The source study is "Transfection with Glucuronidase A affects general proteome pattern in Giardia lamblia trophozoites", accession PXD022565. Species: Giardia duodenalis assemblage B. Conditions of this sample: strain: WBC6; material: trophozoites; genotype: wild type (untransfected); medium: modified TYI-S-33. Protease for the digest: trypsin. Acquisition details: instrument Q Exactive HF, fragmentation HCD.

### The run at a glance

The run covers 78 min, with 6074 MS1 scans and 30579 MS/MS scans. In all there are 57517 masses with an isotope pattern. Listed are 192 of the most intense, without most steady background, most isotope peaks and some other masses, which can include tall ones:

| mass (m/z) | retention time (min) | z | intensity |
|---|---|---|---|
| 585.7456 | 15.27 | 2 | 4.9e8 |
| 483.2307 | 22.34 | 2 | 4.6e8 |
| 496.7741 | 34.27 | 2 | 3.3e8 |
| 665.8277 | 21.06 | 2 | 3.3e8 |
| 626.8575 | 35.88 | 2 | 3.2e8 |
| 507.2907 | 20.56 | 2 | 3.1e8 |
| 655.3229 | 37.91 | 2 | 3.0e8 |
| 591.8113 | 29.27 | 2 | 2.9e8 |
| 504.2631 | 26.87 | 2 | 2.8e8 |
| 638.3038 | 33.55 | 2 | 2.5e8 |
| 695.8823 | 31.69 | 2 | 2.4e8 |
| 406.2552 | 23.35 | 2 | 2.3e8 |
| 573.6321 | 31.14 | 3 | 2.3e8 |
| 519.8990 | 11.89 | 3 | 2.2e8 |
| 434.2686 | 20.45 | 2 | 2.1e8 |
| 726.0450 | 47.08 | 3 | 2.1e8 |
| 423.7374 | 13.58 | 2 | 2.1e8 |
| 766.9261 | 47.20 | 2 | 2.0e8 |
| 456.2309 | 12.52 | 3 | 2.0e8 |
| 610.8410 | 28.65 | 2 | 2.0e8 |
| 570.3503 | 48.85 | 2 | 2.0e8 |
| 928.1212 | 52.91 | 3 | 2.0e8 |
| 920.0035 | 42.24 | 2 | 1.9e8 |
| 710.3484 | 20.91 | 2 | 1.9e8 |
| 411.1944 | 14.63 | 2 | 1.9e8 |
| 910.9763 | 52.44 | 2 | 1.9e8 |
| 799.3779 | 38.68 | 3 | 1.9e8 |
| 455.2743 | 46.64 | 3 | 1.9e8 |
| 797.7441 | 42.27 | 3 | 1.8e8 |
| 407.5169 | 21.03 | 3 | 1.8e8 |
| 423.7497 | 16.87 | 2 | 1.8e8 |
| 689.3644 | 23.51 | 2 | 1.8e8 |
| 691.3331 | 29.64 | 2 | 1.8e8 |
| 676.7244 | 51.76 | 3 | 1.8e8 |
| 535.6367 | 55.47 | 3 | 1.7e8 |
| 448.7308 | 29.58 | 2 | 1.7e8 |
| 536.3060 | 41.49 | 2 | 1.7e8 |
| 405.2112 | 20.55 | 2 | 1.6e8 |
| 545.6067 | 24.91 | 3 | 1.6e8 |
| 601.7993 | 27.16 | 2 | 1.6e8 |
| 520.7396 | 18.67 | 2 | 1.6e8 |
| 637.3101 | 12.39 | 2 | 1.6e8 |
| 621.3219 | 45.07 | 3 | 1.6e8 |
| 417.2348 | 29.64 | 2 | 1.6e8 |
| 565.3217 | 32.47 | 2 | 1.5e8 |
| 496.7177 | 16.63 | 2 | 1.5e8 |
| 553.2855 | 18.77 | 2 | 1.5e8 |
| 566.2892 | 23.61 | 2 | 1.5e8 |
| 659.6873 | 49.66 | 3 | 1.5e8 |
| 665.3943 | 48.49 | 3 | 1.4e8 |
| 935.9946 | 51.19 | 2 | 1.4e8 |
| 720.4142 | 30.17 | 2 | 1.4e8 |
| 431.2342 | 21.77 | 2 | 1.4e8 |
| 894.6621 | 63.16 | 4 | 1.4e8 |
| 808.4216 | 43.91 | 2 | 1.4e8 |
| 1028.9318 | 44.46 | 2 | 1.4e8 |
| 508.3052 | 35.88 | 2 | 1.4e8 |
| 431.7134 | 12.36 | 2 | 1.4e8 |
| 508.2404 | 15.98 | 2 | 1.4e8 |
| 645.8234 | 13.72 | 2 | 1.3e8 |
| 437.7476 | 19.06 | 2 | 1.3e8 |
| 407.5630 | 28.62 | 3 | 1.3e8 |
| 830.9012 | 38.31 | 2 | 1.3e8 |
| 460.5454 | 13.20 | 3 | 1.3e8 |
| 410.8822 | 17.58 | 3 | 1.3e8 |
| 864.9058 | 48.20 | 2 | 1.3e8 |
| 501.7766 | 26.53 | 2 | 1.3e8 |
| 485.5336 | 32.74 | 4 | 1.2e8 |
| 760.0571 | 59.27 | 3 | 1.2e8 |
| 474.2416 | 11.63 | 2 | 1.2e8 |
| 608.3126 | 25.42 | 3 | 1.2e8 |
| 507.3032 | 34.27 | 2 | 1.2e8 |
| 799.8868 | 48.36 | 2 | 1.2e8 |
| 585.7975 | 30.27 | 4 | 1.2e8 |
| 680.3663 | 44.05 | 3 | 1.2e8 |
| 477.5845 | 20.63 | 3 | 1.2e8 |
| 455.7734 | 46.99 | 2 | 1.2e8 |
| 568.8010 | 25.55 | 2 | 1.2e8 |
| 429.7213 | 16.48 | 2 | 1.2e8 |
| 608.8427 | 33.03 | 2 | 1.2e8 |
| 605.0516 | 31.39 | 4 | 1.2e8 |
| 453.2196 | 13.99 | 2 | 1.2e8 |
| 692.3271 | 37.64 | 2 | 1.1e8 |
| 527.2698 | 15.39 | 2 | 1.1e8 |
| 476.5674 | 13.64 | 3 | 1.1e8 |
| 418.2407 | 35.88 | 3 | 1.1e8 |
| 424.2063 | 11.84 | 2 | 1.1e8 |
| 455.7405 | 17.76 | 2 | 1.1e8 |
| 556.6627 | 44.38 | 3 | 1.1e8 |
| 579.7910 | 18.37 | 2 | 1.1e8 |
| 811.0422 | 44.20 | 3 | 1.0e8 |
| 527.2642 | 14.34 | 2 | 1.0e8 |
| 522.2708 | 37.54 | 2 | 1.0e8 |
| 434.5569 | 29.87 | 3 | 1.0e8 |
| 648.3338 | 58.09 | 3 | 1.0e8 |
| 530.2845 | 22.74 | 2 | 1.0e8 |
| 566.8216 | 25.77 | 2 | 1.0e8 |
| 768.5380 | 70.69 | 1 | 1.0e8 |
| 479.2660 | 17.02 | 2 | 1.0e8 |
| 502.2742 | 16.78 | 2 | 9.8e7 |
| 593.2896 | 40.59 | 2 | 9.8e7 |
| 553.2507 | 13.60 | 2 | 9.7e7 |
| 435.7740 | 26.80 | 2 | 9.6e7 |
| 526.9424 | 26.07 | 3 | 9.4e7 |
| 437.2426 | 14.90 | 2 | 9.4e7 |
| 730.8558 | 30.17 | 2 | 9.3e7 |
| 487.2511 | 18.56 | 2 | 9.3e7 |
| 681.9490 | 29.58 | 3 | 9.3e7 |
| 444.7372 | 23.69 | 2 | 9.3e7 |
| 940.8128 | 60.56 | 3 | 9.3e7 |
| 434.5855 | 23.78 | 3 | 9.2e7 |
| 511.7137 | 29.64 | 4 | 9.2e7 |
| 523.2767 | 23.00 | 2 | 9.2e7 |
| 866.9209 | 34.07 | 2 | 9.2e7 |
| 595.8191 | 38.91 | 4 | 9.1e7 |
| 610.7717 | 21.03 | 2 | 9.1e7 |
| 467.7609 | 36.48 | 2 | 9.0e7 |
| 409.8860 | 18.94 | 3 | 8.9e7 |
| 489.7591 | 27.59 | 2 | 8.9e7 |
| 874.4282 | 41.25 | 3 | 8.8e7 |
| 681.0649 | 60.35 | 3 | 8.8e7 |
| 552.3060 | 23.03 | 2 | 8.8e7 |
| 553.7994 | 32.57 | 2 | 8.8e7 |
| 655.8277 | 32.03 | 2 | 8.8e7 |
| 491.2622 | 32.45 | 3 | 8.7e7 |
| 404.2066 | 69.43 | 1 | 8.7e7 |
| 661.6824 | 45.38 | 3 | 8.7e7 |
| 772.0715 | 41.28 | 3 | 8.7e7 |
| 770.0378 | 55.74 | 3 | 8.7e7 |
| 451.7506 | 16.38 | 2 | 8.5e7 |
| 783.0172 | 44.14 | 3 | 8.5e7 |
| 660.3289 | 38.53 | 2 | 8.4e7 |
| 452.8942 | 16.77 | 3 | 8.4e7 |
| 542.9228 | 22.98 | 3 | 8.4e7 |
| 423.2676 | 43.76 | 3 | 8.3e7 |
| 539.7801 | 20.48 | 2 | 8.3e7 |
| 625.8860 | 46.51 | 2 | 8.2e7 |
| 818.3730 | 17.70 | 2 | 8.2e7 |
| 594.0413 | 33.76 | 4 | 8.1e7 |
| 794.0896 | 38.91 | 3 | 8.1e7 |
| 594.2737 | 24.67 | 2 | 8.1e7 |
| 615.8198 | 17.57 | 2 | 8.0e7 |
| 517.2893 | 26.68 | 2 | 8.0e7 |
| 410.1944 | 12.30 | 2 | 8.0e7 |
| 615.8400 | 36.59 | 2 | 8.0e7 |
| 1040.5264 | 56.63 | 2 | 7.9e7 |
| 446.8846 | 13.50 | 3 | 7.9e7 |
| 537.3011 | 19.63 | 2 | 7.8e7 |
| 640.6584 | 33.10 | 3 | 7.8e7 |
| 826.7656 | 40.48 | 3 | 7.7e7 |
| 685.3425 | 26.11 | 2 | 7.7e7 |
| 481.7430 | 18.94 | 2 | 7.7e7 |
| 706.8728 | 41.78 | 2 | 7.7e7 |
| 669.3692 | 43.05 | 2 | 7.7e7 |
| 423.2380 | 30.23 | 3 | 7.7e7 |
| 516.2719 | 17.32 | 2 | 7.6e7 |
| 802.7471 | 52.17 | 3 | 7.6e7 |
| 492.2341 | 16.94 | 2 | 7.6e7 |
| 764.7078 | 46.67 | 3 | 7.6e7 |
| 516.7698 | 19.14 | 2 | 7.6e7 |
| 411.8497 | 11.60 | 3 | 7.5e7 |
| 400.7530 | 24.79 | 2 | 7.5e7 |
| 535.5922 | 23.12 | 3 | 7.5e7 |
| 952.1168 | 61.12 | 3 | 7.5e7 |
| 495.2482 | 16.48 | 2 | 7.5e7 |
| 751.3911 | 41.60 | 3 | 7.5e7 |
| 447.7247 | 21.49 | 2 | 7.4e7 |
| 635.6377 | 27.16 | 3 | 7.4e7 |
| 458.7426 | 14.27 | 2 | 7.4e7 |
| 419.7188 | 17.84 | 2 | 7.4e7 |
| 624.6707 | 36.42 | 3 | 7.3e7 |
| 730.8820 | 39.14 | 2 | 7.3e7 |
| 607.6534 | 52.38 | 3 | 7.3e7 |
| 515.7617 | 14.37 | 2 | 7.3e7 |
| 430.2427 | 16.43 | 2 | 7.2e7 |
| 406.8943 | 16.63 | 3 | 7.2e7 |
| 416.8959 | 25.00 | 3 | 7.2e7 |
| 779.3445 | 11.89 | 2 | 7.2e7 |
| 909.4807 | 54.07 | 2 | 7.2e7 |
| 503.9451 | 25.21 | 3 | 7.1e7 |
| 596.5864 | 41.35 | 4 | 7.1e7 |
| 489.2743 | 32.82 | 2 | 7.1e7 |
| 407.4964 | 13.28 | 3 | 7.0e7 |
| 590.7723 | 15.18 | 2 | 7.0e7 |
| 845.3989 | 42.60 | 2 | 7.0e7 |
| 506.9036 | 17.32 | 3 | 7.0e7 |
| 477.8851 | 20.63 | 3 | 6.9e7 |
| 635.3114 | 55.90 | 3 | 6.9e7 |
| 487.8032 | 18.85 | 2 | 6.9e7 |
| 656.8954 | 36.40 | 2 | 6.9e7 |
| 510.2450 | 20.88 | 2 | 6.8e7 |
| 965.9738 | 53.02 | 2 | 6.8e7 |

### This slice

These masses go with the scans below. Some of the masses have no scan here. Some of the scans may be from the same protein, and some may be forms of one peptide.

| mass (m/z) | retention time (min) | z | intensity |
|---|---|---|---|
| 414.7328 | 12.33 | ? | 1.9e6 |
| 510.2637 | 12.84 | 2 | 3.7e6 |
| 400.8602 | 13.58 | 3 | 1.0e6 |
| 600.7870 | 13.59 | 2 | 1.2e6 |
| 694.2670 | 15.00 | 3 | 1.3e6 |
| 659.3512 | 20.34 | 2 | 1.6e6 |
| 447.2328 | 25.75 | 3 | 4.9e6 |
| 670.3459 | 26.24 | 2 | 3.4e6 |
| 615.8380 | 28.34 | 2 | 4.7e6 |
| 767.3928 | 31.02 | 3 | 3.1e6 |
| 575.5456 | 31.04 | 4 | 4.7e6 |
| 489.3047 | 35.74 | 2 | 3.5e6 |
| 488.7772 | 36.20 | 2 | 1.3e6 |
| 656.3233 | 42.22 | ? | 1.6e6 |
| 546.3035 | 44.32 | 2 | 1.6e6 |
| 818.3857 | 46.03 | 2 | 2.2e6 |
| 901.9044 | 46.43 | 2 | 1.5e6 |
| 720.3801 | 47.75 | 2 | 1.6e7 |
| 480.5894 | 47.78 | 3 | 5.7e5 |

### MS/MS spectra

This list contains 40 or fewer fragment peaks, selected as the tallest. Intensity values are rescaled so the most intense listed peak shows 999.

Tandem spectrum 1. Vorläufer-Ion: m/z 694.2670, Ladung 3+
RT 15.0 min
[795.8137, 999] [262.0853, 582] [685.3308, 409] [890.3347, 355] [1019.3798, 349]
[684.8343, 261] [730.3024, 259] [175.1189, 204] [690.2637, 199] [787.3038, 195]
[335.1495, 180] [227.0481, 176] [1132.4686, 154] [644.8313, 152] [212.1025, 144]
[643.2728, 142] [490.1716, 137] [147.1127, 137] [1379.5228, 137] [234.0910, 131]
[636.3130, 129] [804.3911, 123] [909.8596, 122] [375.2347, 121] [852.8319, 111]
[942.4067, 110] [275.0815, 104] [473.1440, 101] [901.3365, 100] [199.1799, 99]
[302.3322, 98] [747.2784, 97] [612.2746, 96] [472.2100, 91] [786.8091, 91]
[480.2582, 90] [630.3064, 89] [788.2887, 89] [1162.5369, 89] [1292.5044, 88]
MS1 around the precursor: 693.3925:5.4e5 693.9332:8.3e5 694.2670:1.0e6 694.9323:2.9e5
First choice: TC[+57.0215]NNPNSC[+57.0215]LEC[+57.0215]SGNHC[+57.0215]R via the M+1 peak
Conf.: firm
Next best: none found
Fragment annotation: y13++ at 795.81 | b2 at 262.09 | y7 at 890.33 | y8 at 1019.38 | y6 at 730.30 | y1 at 175.12 | y11++ at 690.26 | y13-NH3++ at 787.30 | y2 at 335.15 | y9 at 1132.47 | int NP at 212.10 | y5 at 643.27 | b4 at 490.17 | y11 at 1379.52 | a2 at 234.09 | y15++ at 909.86 | y14++ at 852.83 | int C[+57.0215]N at 275.08 | b4-NH3 at 473.14 | y15-NH3++ at 901.34 | y12++ at 747.28 | y3 at 472.21 | y13-H2O++ at 786.81 | b7 at 788.29 | y10 at 1292.50

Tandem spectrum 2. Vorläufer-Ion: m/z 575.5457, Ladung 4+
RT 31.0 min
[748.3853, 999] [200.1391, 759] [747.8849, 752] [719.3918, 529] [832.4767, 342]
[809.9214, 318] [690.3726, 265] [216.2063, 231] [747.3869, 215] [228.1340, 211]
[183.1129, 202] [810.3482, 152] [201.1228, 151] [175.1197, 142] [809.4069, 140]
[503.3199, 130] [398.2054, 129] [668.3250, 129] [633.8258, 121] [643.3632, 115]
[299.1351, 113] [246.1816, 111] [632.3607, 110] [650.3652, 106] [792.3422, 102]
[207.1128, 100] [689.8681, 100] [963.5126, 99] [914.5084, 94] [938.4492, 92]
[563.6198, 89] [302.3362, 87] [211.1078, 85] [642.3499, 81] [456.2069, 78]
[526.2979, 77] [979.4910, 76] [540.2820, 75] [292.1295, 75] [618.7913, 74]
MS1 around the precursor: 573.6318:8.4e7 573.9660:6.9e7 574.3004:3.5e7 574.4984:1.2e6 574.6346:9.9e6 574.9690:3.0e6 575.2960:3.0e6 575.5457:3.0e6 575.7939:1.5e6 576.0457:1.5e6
First choice: EVC[+57.0215]HGNLKPSNVMISETGVVK via the M+1 peak
Conf.: good
Next best: none found
Fragment annotation: y7 at 719.39 | y8 at 832.48 | b7 at 810.35 | a2 at 201.12 | y5 at 503.32 | int PSNV at 398.21 | b12++ at 668.33 | int PSN at 299.14 | y2 at 246.18 | y6 at 632.36 | b7-H2O at 792.34 | y9 at 963.51 | b8 at 938.45 | b2-H2O at 211.11 | b11++ at 618.79

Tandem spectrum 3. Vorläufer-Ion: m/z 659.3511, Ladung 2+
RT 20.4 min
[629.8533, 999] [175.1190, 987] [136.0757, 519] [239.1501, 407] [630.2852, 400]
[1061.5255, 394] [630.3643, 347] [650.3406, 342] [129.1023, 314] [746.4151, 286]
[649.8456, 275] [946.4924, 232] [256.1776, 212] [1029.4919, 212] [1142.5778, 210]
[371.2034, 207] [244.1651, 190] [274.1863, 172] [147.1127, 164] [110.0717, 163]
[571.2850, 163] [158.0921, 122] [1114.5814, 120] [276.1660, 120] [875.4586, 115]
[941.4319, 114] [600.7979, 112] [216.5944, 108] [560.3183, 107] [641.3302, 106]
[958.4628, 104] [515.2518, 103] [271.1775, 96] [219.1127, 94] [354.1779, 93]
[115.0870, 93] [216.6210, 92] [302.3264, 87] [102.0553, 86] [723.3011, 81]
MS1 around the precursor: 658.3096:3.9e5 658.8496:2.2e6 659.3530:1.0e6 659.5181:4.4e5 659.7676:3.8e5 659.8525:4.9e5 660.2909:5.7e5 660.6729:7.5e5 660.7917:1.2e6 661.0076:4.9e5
First choice: VRDAESVSNALR via the M+1 peak
Conf.: firm
Next best: none found
Fragment annotation: y1 at 175.12 | b2-NH3 at 239.15 | y10 at 1061.53 | p-NH3++ at 650.34 | y7 at 746.42 | p-H2O++ at 649.85 | y9 at 946.49 | b2 at 256.18 | b10 at 1029.49 | b11 at 1142.58 | b3 at 371.20 | b5 at 571.29 | y1-NH3 at 158.09 | a11 at 1114.58 | y8 at 875.46 | b9-NH3 at 941.43 | y11-NH3++ at 600.80 | y5 at 560.32 | b9 at 958.46 | b10++ at 515.25 | y2-NH3 at 271.18 | b3-NH3 at 354.18 | E immonium at 102.06

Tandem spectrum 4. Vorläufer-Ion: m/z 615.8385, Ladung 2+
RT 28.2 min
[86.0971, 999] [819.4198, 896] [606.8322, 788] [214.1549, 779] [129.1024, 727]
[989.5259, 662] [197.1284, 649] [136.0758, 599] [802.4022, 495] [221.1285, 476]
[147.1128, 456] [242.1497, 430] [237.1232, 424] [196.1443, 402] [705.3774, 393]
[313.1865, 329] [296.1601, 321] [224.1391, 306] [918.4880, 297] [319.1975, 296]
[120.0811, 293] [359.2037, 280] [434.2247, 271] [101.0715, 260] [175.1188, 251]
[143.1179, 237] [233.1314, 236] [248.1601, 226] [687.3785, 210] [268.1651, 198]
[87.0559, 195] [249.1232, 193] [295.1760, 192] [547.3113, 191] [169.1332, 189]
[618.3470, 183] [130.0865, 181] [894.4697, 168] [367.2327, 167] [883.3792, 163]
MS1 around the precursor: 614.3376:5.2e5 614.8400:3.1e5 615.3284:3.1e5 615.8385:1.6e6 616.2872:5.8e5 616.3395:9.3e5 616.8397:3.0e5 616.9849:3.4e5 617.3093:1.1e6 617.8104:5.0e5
First choice: QLAVNSALDATK
Conf.: firm
Next best: none found
Fragment annotation: L/I immonium at 86.10 | y8 at 819.42 | p-H2O++ at 606.83 | a2 at 214.15 | y1-H2O at 129.10 | y10 at 989.53 | y1 at 147.11 | b2 at 242.15 | y7 at 705.38 | b3 at 313.19 | b3-NH3 at 296.16 | b2-H2O at 224.14 | y9 at 918.49 | y3 at 319.20 | y4 at 434.22 | a1 at 101.07 | y2 at 248.16 | N immonium at 87.06 | b3-H2O at 295.18 | y5 at 547.31 | y6 at 618.35 | y1-NH3 at 130.09 | b9-H2O at 894.47

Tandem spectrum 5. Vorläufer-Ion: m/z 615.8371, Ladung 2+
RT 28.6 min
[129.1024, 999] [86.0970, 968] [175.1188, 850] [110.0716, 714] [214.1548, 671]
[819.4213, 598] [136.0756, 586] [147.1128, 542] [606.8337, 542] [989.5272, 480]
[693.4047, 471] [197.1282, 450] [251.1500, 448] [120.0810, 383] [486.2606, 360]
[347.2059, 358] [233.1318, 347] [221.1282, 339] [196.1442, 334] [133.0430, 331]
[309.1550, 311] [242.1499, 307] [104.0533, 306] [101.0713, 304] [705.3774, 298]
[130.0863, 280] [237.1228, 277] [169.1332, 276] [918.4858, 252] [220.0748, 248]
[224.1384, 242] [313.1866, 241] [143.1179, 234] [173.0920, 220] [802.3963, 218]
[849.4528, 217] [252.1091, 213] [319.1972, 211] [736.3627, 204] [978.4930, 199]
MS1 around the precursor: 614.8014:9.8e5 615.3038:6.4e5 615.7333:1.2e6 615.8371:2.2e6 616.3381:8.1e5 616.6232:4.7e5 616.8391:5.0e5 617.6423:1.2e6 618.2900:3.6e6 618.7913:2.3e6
The same precursor as scan 4 and at about the same time. Shared peaks include scan 4's b2, b3, y1, y3, y7, y8, y9 and y10.
First choice: QLAVNSALDATK
Conf.: firm
Next best: none found
Fragment annotation: y1-H2O at 129.10 | L/I immonium at 86.10 | a2 at 214.15 | y8 at 819.42 | y1 at 147.11 | p-H2O++ at 606.83 | y10 at 989.53 | y10-H2O++ at 486.26 | b2 at 242.15 | a1 at 101.07 | y7 at 705.38 | y1-NH3 at 130.09 | y9 at 918.49 | b2-H2O at 224.14 | b3 at 313.19 | int AT at 173.09 | y8-NH3 at 802.40 | y3 at 319.20

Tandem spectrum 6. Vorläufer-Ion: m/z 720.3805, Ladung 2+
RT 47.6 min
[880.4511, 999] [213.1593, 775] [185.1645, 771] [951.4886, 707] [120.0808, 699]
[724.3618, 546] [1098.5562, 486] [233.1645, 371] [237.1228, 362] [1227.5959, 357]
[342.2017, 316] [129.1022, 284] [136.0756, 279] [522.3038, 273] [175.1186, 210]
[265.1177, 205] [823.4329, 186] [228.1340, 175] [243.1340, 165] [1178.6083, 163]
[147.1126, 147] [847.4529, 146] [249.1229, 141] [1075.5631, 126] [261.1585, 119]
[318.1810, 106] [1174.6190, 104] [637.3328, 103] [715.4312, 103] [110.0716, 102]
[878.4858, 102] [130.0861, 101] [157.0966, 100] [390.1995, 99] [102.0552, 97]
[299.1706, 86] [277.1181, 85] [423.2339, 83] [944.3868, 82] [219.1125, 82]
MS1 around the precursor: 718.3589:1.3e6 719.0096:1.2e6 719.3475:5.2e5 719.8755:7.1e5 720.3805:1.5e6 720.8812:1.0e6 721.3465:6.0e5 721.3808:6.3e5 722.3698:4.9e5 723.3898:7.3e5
First choice: VLEFAGVSDVFTR
Conf.: firm
Next best: none found
Fragment annotation: y8 at 880.45 | b2 at 213.16 | a2 at 185.16 | y9 at 951.49 | F immonium at 120.08 | y6 at 724.36 | y10 at 1098.56 | y11 at 1227.60 | b3 at 342.20 | int GV-CO at 129.10 | y4 at 522.30 | y1 at 175.12 | y7 at 823.43 | int AGV at 228.13 | int LE at 243.13 | int FT at 249.12 | y5 at 637.33 | int GV at 157.10 | int LEF at 390.20 | E immonium at 102.06 | int EF at 277.12 | y3 at 423.23 | int FA at 219.11

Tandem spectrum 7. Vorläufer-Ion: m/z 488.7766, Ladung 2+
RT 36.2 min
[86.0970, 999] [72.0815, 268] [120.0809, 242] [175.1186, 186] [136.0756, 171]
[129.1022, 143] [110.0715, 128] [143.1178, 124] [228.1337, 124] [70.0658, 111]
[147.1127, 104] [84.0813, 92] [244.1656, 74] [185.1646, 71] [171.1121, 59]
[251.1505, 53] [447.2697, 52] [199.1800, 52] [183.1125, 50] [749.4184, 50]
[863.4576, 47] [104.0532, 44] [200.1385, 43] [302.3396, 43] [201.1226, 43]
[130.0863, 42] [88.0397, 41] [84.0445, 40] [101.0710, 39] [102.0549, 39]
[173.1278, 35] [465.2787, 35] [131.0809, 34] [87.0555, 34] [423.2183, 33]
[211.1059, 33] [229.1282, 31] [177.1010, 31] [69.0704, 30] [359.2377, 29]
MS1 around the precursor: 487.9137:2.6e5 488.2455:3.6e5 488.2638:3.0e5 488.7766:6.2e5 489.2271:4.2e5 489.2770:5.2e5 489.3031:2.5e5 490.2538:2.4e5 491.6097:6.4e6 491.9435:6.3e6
First choice: INVNLFEK
Conf.: firm
Next best: none found
Source protein: non-specific serine/threonine protein kinase (QR46_3309, A0A132NRJ1)
Fragment annotation: L/I immonium at 86.10 | V immonium at 72.08 | F immonium at 120.08 | y1-H2O at 129.10 | b2 at 228.13 | y1 at 147.11 | K-NH3 immonium at 84.08 | y6 at 749.42 | y7 at 863.46 | a2 at 200.14 | y1-NH3 at 130.09 | E-H2O immonium at 84.04 | E immonium at 102.05 | N immonium at 87.06 | y3 at 423.22 | b2-NH3 at 211.11

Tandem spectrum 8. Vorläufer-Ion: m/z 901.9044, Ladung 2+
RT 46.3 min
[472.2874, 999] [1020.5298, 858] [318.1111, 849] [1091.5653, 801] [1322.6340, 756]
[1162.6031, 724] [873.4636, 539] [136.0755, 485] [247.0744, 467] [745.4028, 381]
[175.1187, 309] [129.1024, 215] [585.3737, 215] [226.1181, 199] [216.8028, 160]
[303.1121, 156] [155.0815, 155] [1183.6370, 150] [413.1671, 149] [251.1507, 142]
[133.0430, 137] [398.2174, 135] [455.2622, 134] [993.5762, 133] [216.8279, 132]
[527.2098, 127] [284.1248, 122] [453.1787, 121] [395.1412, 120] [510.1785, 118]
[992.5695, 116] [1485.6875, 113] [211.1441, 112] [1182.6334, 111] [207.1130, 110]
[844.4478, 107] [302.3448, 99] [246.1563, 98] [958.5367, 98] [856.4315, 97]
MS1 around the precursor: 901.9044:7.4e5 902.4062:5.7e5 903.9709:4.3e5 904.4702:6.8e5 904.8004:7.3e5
First choice: MDAYC[+57.0215]AAFQC[+57.0215]LPSLR
Conf.: firm
Next best: none found
Source protein: UTP--glucose-1-phosphate uridylyltransferase (QR46_1447, A0A132NXY5)
Fragment annotation: y4 at 472.29 | y8 at 1020.53 | b3 at 318.11 | y9 at 1091.57 | y11 at 1322.63 | y10 at 1162.60 | y7 at 873.46 | Y immonium at 136.08 | b2 at 247.07 | y6 at 745.40 | y1 at 175.12 | y5 at 585.37 | int C[+57.0215]AA at 303.11 | C(cam) immonium at 133.04 | y4-NH3 at 455.26 | int AYC[+57.0215] at 395.14 | y12 at 1485.69 | int LP at 211.14 | y7-NH3 at 856.43

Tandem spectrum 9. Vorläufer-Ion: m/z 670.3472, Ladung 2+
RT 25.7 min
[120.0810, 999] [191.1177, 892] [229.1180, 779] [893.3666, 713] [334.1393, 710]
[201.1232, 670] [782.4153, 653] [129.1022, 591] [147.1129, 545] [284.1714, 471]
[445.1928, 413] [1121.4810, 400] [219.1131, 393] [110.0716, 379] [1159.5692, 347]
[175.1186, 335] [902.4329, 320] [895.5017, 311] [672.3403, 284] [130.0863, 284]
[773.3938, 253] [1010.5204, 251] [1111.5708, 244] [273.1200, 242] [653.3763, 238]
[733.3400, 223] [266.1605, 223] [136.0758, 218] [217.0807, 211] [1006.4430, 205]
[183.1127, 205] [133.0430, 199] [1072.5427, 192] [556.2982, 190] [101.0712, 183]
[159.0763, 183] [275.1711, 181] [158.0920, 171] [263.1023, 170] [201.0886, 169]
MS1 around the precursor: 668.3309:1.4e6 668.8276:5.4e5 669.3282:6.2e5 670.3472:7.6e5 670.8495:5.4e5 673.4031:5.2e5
First choice: LDTDIEQQIHK
Conf.: firm
Next best: none found
Fragment annotation: b2 at 229.12 | a2 at 201.12 | y6 at 782.42 | y1-H2O at 129.10 | y1 at 147.11 | y2 at 284.17 | b4 at 445.19 | H immonium at 110.07 | y7 at 895.50 | y1-NH3 at 130.09 | y8 at 1010.52 | y9 at 1111.57 | y5 at 653.38 | y2-H2O at 266.16 | y9++ at 556.30 | Q immonium at 101.07
Apparently also in the isolation window: AFDIC[+57.0215]EQEAEK, charge 2, m/z 670.30; its peaks: b2 at 219.11 | b3 at 334.14 | y6 at 733.34 | y7 at 893.37 | y9 at 1121.48

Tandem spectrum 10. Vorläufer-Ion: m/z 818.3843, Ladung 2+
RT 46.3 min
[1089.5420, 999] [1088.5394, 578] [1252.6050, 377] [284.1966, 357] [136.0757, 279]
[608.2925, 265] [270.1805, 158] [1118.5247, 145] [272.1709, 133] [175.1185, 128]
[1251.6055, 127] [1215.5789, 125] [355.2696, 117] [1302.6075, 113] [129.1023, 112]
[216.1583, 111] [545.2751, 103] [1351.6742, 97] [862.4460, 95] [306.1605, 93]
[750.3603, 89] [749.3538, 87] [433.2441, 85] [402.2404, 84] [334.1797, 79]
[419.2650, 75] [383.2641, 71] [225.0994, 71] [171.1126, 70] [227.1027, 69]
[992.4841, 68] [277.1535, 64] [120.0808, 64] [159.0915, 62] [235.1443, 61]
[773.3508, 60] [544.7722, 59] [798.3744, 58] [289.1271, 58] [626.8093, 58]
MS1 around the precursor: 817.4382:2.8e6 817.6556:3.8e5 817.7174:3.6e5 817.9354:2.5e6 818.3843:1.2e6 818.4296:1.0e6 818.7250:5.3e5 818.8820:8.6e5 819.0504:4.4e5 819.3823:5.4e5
First choice: WFSPPTFGNYTYR
Conf.: good
Next best: none found
Source protein: non-specific serine/threonine protein kinase (QR46_3309, A0A132NRJ1)
Fragment annotation: Y immonium at 136.08 | y10++ at 608.29 | y9 at 1118.52 | y1 at 175.12 | y10 at 1215.58 | y11 at 1302.61 | a2 at 306.16 | F immonium at 120.08 | W immonium at 159.09 | y6 at 773.35
Apparently also in the isolation window: LGIVYPEISEMQVR, charge 2, m/z 817.43; its peaks: b2 at 171.11 | b3 at 284.20 | b4 at 383.26 | y7 at 862.45 | y9 at 1088.54 | y10 at 1251.61

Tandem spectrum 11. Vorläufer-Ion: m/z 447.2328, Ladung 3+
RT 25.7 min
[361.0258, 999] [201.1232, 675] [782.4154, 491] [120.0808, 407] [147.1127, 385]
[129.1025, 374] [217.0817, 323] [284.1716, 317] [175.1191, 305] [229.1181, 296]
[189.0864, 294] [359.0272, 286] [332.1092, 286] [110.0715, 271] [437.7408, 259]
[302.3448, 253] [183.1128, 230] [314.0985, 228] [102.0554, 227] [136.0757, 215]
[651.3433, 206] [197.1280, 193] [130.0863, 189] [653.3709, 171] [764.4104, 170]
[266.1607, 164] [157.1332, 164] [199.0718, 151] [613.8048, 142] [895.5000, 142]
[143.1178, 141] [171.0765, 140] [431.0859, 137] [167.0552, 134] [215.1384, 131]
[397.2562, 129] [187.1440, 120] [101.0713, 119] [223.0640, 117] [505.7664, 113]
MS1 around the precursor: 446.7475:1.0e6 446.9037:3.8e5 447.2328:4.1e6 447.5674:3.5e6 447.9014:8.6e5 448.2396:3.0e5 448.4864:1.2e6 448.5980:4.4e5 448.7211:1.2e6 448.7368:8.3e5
Same neutral mass as scan 9, at another charge and at about the same time. Shared peaks include scan 9's b2, y1, y2, y5, y6 and y7.
First choice: LDTDIEQQIHK
Conf.: firm
Next best: none found
Fragment annotation: a2 at 201.12 | y6 at 782.42 | y1 at 147.11 | y1-H2O at 129.10 | y2 at 284.17 | b2 at 229.12 | int DTD at 332.11 | H immonium at 110.07 | int DTD-H2O at 314.10 | E immonium at 102.06 | y1-NH3 at 130.09 | y5 at 653.37 | y6-H2O at 764.41 | y2-H2O at 266.16 | y10++ at 613.80 | y7 at 895.50 | y3 at 397.26 | Q immonium at 101.07 | y8++ at 505.77

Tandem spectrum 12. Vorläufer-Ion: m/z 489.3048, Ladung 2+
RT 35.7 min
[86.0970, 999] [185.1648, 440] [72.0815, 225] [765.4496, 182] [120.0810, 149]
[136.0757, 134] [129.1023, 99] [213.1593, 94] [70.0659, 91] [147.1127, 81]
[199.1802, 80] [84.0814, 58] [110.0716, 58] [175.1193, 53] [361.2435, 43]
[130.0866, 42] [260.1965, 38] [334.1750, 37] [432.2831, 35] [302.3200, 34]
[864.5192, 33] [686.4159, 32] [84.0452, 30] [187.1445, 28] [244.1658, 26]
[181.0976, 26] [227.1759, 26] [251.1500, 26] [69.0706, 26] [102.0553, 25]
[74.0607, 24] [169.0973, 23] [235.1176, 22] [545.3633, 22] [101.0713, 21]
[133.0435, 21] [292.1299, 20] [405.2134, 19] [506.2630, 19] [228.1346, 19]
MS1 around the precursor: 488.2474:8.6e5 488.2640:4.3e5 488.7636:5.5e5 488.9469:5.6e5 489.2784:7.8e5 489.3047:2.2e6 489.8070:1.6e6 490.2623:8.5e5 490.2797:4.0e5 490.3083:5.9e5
First choice: IVGYLATLK
Conf.: firm
Next best: none found
Source protein: UTP--glucose-1-phosphate uridylyltransferase (QR46_1447, A0A132NXY5)
Fragment annotation: L/I immonium at 86.10 | a2 at 185.16 | V immonium at 72.08 | y7 at 765.45 | Y immonium at 136.08 | y1-H2O at 129.10 | b2 at 213.16 | y1 at 147.11 | K-NH3 immonium at 84.08 | y3 at 361.24 | y1-NH3 at 130.09 | y2 at 260.20 | int GYL at 334.18 | y4 at 432.28 | y8 at 864.52 | T immonium at 74.06 | y5 at 545.36 | int GYLA at 405.21

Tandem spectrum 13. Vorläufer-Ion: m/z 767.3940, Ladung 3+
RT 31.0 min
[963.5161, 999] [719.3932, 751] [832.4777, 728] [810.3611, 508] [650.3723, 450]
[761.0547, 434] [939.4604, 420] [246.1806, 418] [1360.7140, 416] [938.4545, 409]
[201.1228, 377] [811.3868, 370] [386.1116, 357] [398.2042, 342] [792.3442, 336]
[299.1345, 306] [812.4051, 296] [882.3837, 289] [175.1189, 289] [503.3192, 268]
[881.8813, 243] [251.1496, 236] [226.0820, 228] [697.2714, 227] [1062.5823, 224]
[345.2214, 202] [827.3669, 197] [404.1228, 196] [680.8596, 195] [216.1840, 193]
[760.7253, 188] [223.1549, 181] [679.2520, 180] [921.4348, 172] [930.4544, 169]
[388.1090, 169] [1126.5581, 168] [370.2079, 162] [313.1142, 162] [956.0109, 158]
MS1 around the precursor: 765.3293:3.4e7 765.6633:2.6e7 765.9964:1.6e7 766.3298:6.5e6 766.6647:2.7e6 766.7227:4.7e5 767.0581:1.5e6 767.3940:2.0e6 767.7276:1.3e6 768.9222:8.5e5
First choice: EVC[+57.0215]HGNLKPSNVMISETGVVK via the M+2 peak
Conf.: good
Next best: none found
Fragment annotation: y9 at 963.52 | y7 at 719.39 | y8 at 832.48 | b7 at 810.36 | p-NH3+++ at 761.05 | b8 iso1 at 939.46 | y2 at 246.18 | y13 at 1360.71 | b8 at 938.45 | a2 at 201.12 | int PSNV at 398.20 | b7-H2O at 792.34 | int PSN at 299.13 | y5 at 503.32 | b6 at 697.27 | y10 at 1062.58 | y13++ at 680.86 | p-H2O+++ at 760.73

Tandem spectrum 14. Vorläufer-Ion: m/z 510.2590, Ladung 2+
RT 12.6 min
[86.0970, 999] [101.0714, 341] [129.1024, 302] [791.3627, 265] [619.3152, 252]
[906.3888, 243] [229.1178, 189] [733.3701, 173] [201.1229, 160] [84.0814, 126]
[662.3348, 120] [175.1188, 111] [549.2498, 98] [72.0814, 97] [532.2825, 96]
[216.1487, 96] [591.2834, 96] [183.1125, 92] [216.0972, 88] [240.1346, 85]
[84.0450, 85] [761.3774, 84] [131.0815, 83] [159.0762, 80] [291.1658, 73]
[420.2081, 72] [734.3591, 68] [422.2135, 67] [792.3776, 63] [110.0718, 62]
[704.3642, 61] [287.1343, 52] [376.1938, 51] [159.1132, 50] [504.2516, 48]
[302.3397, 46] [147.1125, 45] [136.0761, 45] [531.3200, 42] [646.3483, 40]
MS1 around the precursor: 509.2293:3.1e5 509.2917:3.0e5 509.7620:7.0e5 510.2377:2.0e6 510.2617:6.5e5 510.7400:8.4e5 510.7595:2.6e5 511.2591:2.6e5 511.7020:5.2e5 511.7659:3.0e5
First choice: EKDDTAALR via the M+1 peak
Conf.: fair
Next best: none found
Fragment annotation: L/I immonium at 86.10 | K-NH3 immonium at 84.08 | y1 at 175.12 | b2-H2O at 240.13 | E-H2O immonium at 84.05 | y7 at 761.38 | y5 at 531.32 | y6 at 646.35

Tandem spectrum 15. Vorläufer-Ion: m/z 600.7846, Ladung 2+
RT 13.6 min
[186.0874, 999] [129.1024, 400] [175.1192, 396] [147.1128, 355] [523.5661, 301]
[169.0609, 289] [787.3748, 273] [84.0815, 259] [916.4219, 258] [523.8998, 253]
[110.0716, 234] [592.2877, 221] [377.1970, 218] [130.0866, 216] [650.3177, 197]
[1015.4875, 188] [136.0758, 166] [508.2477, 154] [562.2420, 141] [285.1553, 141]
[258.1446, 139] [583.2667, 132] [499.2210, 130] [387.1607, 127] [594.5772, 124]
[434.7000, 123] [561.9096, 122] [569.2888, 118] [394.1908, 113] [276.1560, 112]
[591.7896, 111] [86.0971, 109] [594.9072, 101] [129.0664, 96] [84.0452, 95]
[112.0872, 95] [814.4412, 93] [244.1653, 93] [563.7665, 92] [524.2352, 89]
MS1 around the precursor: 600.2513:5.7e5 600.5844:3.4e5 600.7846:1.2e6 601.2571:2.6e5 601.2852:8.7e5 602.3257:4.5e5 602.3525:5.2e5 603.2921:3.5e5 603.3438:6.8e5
First choice: GQVEHC[+57.0215]ITEK
Conf.: firm
Next best: none found
Source protein: non-specific serine/threonine protein kinase (QR46_3309, A0A132NRJ1)
Fragment annotation: b2 at 186.09 | y1-H2O at 129.10 | y1 at 147.11 | b2-NH3 at 169.06 | y6 at 787.37 | K-NH3 immonium at 84.08 | y7 at 916.42 | H immonium at 110.07 | y1-NH3 at 130.09 | y5 at 650.32 | y8 at 1015.49 | y8++ at 508.25 | b3 at 285.16 | y2-H2O at 258.14 | y6++ at 394.19 | y2 at 276.16 | L/I immonium at 86.10 | E-H2O immonium at 84.05 | y9-NH3++ at 563.77

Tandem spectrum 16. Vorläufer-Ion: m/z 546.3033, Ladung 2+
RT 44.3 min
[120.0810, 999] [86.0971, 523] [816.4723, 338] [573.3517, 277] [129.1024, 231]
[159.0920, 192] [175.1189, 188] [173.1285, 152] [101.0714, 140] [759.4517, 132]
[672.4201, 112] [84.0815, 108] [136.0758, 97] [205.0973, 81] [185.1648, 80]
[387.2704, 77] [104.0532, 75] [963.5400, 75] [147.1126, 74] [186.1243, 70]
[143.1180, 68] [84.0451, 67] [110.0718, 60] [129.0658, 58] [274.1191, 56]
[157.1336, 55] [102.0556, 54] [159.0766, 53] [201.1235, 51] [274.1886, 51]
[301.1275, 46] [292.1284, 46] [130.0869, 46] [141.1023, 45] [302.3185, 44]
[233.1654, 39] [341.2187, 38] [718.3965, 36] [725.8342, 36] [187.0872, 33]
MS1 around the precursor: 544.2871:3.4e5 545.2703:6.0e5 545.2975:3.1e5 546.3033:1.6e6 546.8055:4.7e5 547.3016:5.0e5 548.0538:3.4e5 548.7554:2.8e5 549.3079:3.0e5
First choice: GAFGSVWLVR
Conf.: firm
Next best: none found
Source protein: non-specific serine/threonine protein kinase (QR46_3309, A0A132NRJ1)
Fragment annotation: F immonium at 120.08 | L/I immonium at 86.10 | y7 at 816.47 | y4 at 573.35 | W immonium at 159.09 | y1 at 175.12 | a2 at 101.07 | y6 at 759.45 | y5 at 672.42 | int FG at 205.10 | y3 at 387.27 | y8 at 963.54 | b2 at 129.07 | int FGS-H2O at 274.12 | y2 at 274.19 | int FGS at 292.13

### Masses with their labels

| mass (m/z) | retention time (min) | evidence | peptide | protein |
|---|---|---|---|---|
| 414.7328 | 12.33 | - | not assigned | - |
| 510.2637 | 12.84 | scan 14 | EKDDTAALR via the M+1 peak (uncertain) | - |
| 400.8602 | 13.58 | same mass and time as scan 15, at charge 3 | GQVEHC[+57.0215]ITEK | non-specific serine/threonine protein kinase (A0A132NRJ1) |
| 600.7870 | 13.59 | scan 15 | GQVEHC[+57.0215]ITEK | non-specific serine/threonine protein kinase (A0A132NRJ1) |
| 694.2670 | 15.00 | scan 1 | TC[+57.0215]NNPNSC[+57.0215]LEC[+57.0215]SGNHC[+57.0215]R via the M+1 peak | - |
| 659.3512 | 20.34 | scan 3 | VRDAESVSNALR via the M+1 peak | - |
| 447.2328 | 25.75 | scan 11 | LDTDIEQQIHK | - |
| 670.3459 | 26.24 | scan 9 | LDTDIEQQIHK | - |
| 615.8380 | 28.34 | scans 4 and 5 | QLAVNSALDATK | - |
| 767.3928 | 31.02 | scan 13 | EVC[+57.0215]HGNLKPSNVMISETGVVK via the M+2 peak | - |
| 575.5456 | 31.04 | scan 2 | EVC[+57.0215]HGNLKPSNVMISETGVVK via the M+1 peak | - |
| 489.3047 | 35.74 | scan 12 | IVGYLATLK | UTP--glucose-1-phosphate uridylyltransferase (A0A132NXY5) |
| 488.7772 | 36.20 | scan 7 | INVNLFEK | non-specific serine/threonine protein kinase (A0A132NRJ1) |
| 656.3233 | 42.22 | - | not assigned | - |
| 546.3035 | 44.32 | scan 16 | GAFGSVWLVR | non-specific serine/threonine protein kinase (A0A132NRJ1) |
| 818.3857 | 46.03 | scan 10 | WFSPPTFGNYTYR | non-specific serine/threonine protein kinase (A0A132NRJ1) |
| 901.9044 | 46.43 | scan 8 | MDAYC[+57.0215]AAFQC[+57.0215]LPSLR | UTP--glucose-1-phosphate uridylyltransferase (A0A132NXY5) |
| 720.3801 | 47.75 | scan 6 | VLEFAGVSDVFTR | - |
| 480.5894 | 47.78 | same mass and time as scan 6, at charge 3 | VLEFAGVSDVFTR | - |

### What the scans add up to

- Scans 7, 10, 15 and 16: 4 peptides of non-specific serine/threonine protein kinase (QR46_3309, A0A132NRJ1). These scans cover residues 69-76, 83-92, 114-123 and 441-453 of its 480 residues.
- Scans 8 and 12: 2 peptides of UTP--glucose-1-phosphate uridylyltransferase (QR46_1447, A0A132NXY5). These scans cover residues 230-238 and 398-412 of its 450 residues.